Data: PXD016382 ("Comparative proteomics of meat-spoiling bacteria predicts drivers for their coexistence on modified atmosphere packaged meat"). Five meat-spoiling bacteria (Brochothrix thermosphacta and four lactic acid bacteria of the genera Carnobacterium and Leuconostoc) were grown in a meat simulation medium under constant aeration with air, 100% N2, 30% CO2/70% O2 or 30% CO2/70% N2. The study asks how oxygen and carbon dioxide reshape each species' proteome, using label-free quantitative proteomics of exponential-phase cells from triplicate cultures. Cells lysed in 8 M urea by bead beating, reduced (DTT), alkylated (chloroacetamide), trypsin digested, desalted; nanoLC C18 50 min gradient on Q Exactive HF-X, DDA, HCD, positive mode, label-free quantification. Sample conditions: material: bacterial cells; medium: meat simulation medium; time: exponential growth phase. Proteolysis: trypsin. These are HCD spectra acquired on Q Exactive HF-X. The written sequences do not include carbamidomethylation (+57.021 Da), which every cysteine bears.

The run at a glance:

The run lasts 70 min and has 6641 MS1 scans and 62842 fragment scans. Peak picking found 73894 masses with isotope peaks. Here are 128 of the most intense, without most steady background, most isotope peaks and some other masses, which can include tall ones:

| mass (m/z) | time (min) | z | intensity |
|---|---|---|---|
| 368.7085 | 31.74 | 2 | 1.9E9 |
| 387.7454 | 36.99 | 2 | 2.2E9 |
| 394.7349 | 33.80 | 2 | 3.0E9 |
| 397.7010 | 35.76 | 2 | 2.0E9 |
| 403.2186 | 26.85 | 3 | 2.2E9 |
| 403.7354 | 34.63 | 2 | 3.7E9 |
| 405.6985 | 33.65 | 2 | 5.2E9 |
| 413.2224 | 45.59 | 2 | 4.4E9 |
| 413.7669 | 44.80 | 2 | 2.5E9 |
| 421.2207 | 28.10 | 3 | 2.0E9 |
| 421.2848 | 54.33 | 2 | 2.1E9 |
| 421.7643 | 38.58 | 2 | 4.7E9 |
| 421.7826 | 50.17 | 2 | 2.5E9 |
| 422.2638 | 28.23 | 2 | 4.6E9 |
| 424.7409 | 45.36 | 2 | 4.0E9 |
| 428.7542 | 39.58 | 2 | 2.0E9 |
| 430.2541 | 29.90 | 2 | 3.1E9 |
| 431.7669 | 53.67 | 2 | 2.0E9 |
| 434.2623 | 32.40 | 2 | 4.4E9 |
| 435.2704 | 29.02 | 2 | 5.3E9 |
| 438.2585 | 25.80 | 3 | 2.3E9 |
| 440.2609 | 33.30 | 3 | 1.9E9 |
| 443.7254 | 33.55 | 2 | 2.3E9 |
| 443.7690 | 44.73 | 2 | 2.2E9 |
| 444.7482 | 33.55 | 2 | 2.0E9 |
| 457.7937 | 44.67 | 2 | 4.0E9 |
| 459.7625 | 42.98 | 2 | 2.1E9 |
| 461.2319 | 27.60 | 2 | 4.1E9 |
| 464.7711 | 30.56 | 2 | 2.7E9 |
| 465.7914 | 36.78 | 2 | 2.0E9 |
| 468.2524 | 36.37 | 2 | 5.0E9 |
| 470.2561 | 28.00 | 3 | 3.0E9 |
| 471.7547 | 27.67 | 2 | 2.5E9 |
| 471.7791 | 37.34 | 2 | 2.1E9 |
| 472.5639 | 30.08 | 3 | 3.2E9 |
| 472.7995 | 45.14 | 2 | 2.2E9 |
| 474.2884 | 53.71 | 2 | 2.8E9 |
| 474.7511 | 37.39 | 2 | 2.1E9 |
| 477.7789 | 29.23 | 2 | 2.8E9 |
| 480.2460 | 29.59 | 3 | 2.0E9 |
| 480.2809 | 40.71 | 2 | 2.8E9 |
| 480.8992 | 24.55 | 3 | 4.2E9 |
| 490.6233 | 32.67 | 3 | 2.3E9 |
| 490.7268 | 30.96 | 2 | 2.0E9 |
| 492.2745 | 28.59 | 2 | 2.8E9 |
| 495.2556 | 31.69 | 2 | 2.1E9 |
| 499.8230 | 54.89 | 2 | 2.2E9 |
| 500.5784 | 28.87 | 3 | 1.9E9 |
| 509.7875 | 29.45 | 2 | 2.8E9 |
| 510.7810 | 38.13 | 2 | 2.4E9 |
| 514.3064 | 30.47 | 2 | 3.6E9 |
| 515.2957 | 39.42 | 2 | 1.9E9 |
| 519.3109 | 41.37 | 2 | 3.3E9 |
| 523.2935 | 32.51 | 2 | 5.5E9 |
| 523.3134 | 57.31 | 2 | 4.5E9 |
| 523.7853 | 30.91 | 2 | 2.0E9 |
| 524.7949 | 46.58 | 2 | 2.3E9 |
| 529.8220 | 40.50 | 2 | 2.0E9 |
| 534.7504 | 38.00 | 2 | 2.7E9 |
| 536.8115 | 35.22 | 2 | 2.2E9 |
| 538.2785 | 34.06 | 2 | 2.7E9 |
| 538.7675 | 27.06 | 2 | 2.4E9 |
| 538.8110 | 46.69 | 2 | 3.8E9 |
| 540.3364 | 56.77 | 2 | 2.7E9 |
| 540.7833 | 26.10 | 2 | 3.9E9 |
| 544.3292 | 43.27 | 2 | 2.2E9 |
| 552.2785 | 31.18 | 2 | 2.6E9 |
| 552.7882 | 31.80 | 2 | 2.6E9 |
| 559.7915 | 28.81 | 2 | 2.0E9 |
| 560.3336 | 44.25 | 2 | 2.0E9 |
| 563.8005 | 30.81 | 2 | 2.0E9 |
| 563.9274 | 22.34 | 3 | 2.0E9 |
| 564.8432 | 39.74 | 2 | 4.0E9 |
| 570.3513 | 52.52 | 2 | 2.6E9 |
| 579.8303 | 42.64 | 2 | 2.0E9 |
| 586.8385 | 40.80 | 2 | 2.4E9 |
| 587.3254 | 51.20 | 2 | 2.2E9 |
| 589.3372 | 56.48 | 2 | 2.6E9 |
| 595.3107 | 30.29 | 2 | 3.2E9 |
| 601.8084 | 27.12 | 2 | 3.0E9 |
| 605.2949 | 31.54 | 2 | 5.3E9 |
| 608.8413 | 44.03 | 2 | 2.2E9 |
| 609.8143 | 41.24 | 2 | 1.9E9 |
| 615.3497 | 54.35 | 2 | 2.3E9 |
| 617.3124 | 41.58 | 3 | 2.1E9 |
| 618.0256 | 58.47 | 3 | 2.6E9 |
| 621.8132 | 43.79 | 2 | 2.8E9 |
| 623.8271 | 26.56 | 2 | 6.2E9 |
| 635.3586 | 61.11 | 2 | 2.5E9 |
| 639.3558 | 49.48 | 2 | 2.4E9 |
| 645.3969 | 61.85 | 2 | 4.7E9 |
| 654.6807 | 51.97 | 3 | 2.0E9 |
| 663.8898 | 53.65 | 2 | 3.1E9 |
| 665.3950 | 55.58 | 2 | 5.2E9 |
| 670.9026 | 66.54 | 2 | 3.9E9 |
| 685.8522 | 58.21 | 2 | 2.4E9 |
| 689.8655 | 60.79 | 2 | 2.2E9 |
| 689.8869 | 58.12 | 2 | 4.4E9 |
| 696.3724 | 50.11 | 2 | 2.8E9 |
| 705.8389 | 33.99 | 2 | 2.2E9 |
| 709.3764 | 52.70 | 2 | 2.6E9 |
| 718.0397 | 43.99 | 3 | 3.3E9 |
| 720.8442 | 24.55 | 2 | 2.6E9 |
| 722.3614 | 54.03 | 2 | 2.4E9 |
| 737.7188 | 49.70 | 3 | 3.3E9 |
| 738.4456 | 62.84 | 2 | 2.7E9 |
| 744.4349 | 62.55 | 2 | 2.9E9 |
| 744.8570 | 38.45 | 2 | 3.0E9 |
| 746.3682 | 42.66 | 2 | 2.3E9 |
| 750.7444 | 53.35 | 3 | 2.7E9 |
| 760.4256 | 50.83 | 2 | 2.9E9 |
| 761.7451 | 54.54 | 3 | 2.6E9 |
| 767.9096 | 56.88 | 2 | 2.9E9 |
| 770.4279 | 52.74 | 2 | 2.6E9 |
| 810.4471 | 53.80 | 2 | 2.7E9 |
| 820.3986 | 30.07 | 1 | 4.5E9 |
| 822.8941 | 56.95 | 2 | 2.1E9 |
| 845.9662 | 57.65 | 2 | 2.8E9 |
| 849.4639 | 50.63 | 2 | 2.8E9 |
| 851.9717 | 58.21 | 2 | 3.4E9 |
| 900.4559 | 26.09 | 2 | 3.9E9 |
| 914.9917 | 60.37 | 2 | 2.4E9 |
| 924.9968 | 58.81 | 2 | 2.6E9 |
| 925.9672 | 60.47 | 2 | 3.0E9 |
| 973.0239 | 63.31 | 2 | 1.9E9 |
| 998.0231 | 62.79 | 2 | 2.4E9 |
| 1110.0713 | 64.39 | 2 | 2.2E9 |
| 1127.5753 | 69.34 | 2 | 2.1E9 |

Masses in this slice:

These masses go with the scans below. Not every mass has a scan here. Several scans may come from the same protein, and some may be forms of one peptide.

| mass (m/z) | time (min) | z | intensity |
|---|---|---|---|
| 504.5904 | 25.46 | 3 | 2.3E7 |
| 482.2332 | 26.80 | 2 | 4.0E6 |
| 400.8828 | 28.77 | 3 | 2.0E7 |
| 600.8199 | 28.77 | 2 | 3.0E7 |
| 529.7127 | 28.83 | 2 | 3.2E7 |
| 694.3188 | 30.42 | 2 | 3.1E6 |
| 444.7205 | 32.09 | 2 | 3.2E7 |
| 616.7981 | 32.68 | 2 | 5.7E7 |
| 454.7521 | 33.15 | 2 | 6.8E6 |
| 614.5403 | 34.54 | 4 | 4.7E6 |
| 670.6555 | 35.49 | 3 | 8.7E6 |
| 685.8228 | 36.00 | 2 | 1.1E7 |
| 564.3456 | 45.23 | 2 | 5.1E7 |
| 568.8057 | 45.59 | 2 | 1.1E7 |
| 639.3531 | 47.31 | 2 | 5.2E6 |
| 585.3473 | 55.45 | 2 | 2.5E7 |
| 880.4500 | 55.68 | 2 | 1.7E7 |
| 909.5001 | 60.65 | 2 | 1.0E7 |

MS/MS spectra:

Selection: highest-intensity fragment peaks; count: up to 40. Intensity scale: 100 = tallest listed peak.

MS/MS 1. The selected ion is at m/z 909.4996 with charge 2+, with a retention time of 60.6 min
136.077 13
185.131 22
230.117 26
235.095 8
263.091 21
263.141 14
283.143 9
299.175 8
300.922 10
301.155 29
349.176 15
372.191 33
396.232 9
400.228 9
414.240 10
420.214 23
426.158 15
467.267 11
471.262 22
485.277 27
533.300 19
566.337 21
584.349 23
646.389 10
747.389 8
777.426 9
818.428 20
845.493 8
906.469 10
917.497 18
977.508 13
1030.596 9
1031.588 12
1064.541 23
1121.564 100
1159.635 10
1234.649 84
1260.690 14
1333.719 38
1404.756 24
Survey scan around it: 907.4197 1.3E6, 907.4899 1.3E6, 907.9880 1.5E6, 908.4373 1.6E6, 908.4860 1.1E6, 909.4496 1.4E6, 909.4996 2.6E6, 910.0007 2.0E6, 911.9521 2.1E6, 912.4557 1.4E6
Top hit: IATQAVLGSAEMLLASDK
Match confidence: 99%
From: Pyrroline-5-carboxylate reductase (proC, A0AAW9K0K0)
Explained peaks: b2 185.131, int TQ 230.117, int ATQ-H2O 283.143, int QAV 299.175, int ATQ 301.155, y3 349.176, int ATQA 372.191, b4-H2O 396.232, b4 414.240, y4 420.214, b5-H2O 467.267, b5 485.277, y5 533.300, b6-H2O 566.337, b6 584.349, y6 646.389, y7 777.426, y8 906.469, y9 977.508, y10 1064.541, y11 1121.564, y12 1234.649, y13 1333.719, y14 1404.756

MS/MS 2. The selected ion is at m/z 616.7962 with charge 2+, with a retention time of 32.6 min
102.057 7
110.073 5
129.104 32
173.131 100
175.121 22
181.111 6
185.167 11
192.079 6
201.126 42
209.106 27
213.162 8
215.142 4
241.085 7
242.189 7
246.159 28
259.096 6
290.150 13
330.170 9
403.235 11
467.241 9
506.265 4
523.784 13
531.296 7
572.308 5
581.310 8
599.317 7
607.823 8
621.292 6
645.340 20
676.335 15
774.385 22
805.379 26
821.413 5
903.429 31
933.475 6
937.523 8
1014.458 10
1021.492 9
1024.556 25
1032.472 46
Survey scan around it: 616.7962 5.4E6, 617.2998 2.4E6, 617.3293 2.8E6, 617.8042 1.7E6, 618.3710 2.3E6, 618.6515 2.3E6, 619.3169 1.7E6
Top hit: SLEEENQLDR
Match confidence: 90%
From: Tetratricopeptide repeat protein (RAK27_17525, A0AAW9K0T1)
Explained peaks: E immonium 102.057, a2 173.131, y1 175.121, b2 201.126, int EE-H2O 241.085, int EE 259.096, y2 290.150, b3 330.170, y3 403.235, y4 531.296, y5 645.340, y6 774.385, y7 903.429, y8-H2O 1014.458, y8 1032.472

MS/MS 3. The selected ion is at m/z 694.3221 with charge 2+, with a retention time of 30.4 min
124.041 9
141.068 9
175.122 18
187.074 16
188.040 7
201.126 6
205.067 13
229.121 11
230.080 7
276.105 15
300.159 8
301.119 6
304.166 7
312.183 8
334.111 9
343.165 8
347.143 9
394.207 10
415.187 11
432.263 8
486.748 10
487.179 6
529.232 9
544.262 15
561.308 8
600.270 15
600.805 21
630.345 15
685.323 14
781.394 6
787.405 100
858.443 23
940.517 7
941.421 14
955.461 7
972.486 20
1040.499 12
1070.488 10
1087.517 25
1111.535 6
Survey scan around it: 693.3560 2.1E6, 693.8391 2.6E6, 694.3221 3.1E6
Top hit: GM[Oxidation]AAVCSNQFASK selected as M+1
Match confidence: 90%
From: Pyrroline-5-carboxylate reductase (proC, A0AAW9K0K0)
Explained peaks: b2-CH4SO 141.068, b2 205.067, b3 276.105, b4 347.143, y7 781.394, y8 941.421, y9 1040.499, y10 1111.535

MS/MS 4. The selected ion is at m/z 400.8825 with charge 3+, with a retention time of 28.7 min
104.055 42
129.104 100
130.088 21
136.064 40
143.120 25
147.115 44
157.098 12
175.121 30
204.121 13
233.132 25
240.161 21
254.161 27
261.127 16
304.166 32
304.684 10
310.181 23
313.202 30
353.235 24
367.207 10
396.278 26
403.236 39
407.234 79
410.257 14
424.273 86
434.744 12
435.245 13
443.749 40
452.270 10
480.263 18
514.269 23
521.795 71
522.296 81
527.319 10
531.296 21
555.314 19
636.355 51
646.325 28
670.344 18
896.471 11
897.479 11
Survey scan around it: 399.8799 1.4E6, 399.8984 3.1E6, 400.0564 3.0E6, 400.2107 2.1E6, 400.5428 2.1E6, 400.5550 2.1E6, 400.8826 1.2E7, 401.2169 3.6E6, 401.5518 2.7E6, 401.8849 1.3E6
Top hit: RPVAMDQVER
Match confidence: 99%
From: Transcriptional repressor NrdR (nrdR, A0AAW9JWU6)
Explained peaks: M immonium 104.055, y1 175.121, y2 304.166, b3 353.235, a4 396.278, y3 403.236, b4 424.273, y4-NH3 514.269, a5 527.319, y4 531.296, b5 555.314, y5 646.325, b6 670.344, b8 897.479

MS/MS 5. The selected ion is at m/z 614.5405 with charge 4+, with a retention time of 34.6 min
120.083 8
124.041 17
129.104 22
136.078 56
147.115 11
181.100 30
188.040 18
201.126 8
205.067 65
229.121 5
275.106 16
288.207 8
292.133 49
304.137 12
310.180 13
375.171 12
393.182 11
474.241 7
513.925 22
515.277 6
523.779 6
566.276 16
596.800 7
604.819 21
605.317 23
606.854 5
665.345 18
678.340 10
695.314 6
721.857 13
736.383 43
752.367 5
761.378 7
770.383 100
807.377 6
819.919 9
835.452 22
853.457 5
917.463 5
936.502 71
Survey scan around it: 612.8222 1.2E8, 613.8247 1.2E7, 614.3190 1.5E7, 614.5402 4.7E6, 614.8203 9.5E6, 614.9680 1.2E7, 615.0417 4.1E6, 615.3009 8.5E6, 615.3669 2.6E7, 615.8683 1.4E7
Top hit: DSDKTTSFAIETNTHPCTSSQK
Match confidence: 60%
From: Pyrroline-5-carboxylate reductase (proC, A0AAW9K0K0), if the peptide is right
Explained peaks: F immonium 120.083, y1 147.115, y12^2+ 695.314, y7 807.377

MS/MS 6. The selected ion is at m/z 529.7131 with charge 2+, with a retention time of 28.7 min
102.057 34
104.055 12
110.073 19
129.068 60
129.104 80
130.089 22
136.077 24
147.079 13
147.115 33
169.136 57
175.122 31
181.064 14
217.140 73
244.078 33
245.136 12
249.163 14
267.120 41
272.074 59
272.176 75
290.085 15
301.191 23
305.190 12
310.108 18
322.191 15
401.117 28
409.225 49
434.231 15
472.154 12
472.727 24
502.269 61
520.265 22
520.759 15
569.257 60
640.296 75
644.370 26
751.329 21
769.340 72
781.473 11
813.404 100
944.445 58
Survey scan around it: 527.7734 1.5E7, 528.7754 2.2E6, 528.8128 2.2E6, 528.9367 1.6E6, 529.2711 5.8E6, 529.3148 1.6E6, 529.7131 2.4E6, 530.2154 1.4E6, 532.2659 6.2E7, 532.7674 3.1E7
Top hit: ECEACSFR
Match confidence: 99%
From: Transcriptional repressor NrdR (nrdR, A0AAW9JWU6)
Explained peaks: a1 102.057, y1 175.122, b2-H2O 272.074, b2 290.085, y2 322.191, b3-H2O 401.117, y3 409.225, b4-H2O 472.154, y4 569.257, y5 640.296, y6-H2O 751.329, y6 769.340

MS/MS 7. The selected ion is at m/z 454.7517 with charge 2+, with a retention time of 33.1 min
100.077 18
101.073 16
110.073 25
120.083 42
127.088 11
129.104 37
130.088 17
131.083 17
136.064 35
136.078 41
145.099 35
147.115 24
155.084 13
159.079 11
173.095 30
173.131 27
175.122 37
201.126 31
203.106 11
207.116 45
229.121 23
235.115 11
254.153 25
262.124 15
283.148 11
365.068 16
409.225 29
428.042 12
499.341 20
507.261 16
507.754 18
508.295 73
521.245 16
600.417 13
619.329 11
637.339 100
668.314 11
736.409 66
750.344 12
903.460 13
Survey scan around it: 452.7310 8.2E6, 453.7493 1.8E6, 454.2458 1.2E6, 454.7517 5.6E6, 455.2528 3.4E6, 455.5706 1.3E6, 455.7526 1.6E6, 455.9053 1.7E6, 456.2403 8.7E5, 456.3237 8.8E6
Top hit: ATVEAYVR
Match confidence: 90%
From: Glycoside hydrolase family 1 protein (CNY62_05175, A0A1D2L4U3, Brochothrix thermosphacta)
Explained peaks: Y immonium 136.078, a2 145.099, b2-H2O 155.084, b2 173.095, int TV-CO 173.131, y1 175.122, int TV 201.126, int VE 229.121, b3-H2O 254.153, y4 508.295, y5-H2O 619.329, y5 637.339, y6 736.409

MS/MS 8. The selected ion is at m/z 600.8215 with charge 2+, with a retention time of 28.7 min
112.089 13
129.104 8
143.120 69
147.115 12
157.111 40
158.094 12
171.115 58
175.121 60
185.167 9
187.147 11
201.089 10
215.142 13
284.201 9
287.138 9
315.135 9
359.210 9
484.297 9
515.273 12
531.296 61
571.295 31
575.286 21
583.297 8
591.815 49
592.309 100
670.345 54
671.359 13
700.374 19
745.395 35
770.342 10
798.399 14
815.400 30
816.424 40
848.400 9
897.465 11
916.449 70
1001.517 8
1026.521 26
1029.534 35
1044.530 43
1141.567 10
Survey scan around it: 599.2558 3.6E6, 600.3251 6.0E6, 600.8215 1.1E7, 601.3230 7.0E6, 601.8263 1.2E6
Same neutral mass as scan 4, in a different charge state and at about the same time. Shared peaks include scan 4's b6, b8, y1 and y4.
Top hit: RPVAMDQVER
Match confidence: 99%
From: Transcriptional repressor NrdR (nrdR, A0AAW9JWU6)
Explained peaks: R-NH3 immonium 112.089, int VA-CO 143.120, y1-H2O 157.111, y1-NH3 158.094, int VA 171.115, y1 175.121, y2-NH3 287.138, y4 531.296, parent-H2O^2+ 591.815, parent-NH3^2+ 592.309, b6 670.345, b7 798.399, y7 848.400, b8 897.465, b9 1026.521, y9 1044.530

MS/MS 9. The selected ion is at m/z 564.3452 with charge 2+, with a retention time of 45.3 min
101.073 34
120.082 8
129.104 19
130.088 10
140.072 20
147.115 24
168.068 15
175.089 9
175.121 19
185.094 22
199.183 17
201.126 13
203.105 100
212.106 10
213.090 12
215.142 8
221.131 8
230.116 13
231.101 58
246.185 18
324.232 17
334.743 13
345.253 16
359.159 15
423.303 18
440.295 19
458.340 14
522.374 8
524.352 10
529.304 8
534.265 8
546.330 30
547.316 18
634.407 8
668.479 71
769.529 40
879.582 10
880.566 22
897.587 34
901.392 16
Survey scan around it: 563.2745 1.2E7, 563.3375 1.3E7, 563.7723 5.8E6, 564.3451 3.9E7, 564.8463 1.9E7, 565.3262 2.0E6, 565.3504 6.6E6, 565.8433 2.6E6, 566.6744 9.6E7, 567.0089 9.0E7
Top hit: TEQTPLLVVK
Match confidence: 99%
From: Transcriptional repressor NrdR (nrdR, A0AAW9JWU6)
Explained peaks: Q immonium 101.073, y1-H2O 129.104, y1-NH3 130.088, y1 147.115, a2 203.105, int QT-H2O 212.106, b2-H2O 213.090, int QT 230.116, b2 231.101, y2 246.185, int PLL 324.232, y6^2+ 334.743, y3 345.253, b3 359.159, int PLLV 423.303, y8-H2O^2+ 440.295, y4 458.340, int PLLVV 522.374, y6 668.479, y7 769.529, y8-H2O 879.582, y8-NH3 880.566, y8 897.587

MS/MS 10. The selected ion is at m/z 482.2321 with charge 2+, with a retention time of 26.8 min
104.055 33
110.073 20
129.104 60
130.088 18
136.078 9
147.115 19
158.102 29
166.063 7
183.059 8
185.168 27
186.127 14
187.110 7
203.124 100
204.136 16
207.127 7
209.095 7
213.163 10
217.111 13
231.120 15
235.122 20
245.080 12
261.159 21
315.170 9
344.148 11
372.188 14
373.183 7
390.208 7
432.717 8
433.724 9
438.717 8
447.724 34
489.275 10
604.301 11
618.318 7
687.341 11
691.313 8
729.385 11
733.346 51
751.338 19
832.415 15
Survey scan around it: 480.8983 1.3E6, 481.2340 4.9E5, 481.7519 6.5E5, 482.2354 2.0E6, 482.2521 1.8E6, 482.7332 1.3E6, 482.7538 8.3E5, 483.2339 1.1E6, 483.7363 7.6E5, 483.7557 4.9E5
Top hit: MVDEVENK
Match confidence: 99%
From: Transcriptional repressor NrdR (nrdR, A0AAW9JWU6)
Explained peaks: M immonium 104.055, y1-H2O 129.104, y1-NH3 130.088, y1 147.115, a2 203.124, b2 231.120, int DE 245.080, y2 261.159, int VDE 344.148, y3 390.208, y4 489.275, y5 618.318, y6 733.346, y7 832.415

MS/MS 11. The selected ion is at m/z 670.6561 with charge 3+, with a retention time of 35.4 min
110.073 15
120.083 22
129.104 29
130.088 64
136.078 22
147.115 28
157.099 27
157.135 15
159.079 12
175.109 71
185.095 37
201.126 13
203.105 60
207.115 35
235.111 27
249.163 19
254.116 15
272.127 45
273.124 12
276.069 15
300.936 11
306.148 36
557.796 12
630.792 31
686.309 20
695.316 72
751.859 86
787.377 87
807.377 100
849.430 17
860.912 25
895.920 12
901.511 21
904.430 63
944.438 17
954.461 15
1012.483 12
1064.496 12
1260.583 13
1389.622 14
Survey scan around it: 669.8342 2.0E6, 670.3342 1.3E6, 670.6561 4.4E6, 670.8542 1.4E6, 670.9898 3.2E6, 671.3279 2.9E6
Top hit: TTSFAIETNTHPCTSSQK
Match confidence: 99%
From: Pyrroline-5-carboxylate reductase (proC, A0AAW9K0K0)
Explained peaks: H immonium 110.073, F immonium 120.083, y1-H2O 129.104, y1-NH3 130.088, y1 147.115, a2 175.109, b2-H2O 185.095, b2 203.105, int SF-CO 207.115, int SF 235.111, b3-H2O 272.127, int SFA 306.148, y11^2+ 630.792, y12-H2O^2+ 686.309, y12^2+ 695.316, y13^2+ 751.859, y14^2+ 787.377, y7 807.377, y15^2+ 860.912, y16-NH3^2+ 895.920, y16^2+ 904.430, y8 944.438, y11 1260.583, y12 1389.622

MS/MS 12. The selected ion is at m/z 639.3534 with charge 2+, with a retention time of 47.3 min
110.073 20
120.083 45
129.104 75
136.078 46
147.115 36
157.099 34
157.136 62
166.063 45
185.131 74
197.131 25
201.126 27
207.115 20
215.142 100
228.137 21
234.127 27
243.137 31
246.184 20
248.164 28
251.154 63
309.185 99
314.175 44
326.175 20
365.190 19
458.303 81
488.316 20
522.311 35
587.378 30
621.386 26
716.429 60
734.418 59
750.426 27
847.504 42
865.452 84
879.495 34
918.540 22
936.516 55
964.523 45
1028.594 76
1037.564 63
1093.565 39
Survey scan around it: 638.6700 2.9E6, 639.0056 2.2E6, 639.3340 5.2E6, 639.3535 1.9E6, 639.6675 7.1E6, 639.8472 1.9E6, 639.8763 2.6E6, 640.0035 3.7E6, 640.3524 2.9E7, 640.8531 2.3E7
Top hit: LAEVDEVAYIR
Match confidence: 90%
From: Transcriptional repressor NrdR (nrdR, A0AAW9JWU6)
Explained peaks: Y immonium 136.078, a2 157.136, b2 185.131, b3 314.175, y4 522.311, y5 621.386, y6 750.426, y7 865.452, y8 964.523, y9 1093.565
Probable co-eluting peptide: ELTGYEVEIVK, charge 2, m/z 640.35; its peaks: y1 147.115, b2 243.137, y2 246.184, y4 488.316, y6 716.429, y7 879.495, y8 936.516, y9 1037.564

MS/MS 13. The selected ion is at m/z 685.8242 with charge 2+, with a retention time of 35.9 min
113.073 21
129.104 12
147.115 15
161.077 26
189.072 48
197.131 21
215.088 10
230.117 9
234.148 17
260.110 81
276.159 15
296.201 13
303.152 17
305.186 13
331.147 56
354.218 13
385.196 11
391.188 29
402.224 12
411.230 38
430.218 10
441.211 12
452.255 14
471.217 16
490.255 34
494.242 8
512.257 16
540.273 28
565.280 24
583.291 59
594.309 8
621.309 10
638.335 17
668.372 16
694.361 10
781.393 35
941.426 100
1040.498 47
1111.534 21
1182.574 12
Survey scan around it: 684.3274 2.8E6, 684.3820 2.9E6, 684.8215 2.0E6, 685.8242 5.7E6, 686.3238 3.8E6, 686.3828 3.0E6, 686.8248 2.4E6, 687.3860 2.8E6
Top hit: GMAAVCSNQFASK
Match confidence: 99%
From: Pyrroline-5-carboxylate reductase (proC, A0AAW9K0K0)
Explained peaks: y1-H2O 129.104, y1 147.115, a2 161.077, b2 189.072, y2 234.148, b3 260.110, a4 303.152, y3 305.186, b4 331.147, a5 402.224, b5 430.218, y4 452.255, y8^2+ 471.217, y6 694.361, y7 781.393, y8 941.426, y9 1040.498, y10 1111.534, y11 1182.574

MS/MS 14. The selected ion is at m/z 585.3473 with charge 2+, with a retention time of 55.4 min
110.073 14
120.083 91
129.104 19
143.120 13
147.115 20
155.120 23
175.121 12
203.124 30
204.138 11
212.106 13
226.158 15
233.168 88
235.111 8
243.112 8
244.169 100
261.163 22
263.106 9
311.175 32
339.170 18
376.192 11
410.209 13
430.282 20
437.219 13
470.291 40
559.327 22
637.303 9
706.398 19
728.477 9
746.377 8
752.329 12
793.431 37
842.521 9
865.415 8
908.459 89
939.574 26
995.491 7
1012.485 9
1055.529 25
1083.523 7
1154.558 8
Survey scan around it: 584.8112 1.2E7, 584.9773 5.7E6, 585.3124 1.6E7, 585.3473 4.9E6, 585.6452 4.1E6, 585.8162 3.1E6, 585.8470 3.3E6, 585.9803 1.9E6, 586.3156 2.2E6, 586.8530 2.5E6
Top hit: VMPNLNALIGK
Match confidence: 99%
From: Pyrroline-5-carboxylate reductase (proC, A0AAW9K0K0)
Explained peaks: y1-H2O 129.104, y1 147.115, a2 203.124, y2 204.138, y9^2+ 470.291, y7 728.477, y8 842.521, y9 939.574
Probable co-eluting peptide: LFDSFEAALR, charge 2, m/z 584.81; its peaks: y1 175.121, b2 261.163, b3 376.192, y4 430.282, y5 559.327, y6 706.398, y7 793.431, y8 908.459, y9 1055.529

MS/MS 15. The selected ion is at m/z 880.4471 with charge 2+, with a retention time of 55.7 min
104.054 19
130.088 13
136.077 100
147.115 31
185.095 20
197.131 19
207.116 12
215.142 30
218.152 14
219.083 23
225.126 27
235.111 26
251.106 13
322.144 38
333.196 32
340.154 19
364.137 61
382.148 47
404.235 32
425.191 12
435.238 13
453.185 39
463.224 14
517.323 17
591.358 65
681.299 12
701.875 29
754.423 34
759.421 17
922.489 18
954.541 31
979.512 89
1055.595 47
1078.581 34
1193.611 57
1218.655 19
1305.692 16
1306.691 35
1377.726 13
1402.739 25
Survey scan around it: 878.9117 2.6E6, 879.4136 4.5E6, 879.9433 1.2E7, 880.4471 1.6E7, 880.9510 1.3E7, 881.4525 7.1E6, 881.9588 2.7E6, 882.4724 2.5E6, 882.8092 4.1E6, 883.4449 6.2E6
Top hit: ELDPSYTSLYPYLAK
Match confidence: 90%
From: Tetratricopeptide repeat protein (RAK27_17525, A0AAW9K0T1)
Explained peaks: y1-NH3 130.088, Y immonium 136.077, y1 147.115, int PS 185.095, a2 215.142, y2 218.152, b2-H2O 225.126, int SY 251.106, b3-H2O 340.154, y5 591.358, y12^2+ 701.875, y6 754.423, y8 954.541, y9 1055.595, y10 1218.655, y11 1305.692, y12 1402.739
Probable co-eluting peptide: MSYALDVGYNQLAWK, charge 2, m/z 879.93; its peaks: b2 219.083, y2 333.196, b3 382.148, y3 404.235, b4 453.185, y4 517.323, b6 681.299, y6 759.421, y7 922.489, y8 979.512, y9 1078.581, y10 1193.611, y11 1306.691, y12 1377.726

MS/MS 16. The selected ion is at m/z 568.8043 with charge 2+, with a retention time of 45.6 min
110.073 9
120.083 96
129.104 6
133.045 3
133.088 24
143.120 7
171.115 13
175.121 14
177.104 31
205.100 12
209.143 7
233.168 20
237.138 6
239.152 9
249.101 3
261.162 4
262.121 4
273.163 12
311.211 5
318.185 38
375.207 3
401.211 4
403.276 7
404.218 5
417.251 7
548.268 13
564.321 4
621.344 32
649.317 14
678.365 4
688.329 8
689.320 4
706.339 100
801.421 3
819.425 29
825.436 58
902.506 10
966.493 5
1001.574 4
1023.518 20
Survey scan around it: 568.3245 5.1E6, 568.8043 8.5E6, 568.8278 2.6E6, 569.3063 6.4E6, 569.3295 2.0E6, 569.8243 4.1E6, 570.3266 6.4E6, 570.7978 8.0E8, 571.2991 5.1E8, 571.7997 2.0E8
Top hit: IGFIGTGNMAR
Match confidence: 99%
From: Pyrroline-5-carboxylate reductase (proC, A0AAW9K0K0)
Explained peaks: F immonium 120.083, a2 143.120, b2 171.115, y1 175.121, int GF-CO 177.104, int GF 205.100, int FI-CO 233.168, int FI 261.162, b3 318.185, int GFIG 375.207, y8-H2O^2+ 401.211, y5 548.268, y6 649.317, y7-H2O 688.329, y7-NH3 689.320, y7 706.339, y8-H2O 801.421, y8 819.425, y9 966.493, y10 1023.518

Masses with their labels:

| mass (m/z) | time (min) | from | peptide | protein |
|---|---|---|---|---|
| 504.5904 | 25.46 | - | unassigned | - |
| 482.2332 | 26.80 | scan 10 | MVDEVENK | nrdR |
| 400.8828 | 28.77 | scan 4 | RPVAMDQVER | nrdR |
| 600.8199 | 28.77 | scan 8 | RPVAMDQVER | nrdR |
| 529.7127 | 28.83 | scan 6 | ECEACSFR | nrdR |
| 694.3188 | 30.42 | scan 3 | GM[Oxidation]AAVCSNQFASK selected as M+1 | proC |
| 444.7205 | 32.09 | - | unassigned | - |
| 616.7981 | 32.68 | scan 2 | SLEEENQLDR | Tetratricopeptide repeat protein (A0AAW9K0T1) |
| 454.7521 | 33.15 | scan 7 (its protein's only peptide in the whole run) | ATVEAYVR | Glycoside hydrolase family 1 protein (A0A1D2L4U3) (rests on one peptide) |
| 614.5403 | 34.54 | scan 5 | DSDKTTSFAIETNTHPCTSSQK (uncertain) | proC, if the peptide is right |
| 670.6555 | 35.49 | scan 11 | TTSFAIETNTHPCTSSQK | proC |
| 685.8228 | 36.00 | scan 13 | GMAAVCSNQFASK | proC |
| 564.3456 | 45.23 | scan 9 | TEQTPLLVVK | nrdR |
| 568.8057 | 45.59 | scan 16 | IGFIGTGNMAR | proC |
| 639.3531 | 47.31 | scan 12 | LAEVDEVAYIR | nrdR |
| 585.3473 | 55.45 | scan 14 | VMPNLNALIGK | proC |
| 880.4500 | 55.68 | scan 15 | ELDPSYTSLYPYLAK | Tetratricopeptide repeat protein (A0AAW9K0T1) |
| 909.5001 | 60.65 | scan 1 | IATQAVLGSAEMLLASDK | proC |

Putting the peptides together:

- Scans 1, 3, 11, 13, 14 and 16: 5 peptides of Pyrroline-5-carboxylate reductase (proC, A0AAW9K0K0). These scans cover residues 3-13, 40-57, 119-142 and 204-221 of its 270 residues. Scan 5 may belong here too.
- Scans 2 and 15: 2 peptides of Tetratricopeptide repeat protein (RAK27_17525, A0AAW9K0T1). These scans cover residues 232-256 of its 421 residues.
- Scans 4, 6, 8, 9, 10 and 12: 5 peptides of Transcriptional repressor NrdR (nrdR, A0AAW9JWU6). These scans cover residues 30-37, 44-53, 77-94 and 116-126 of its 152 residues.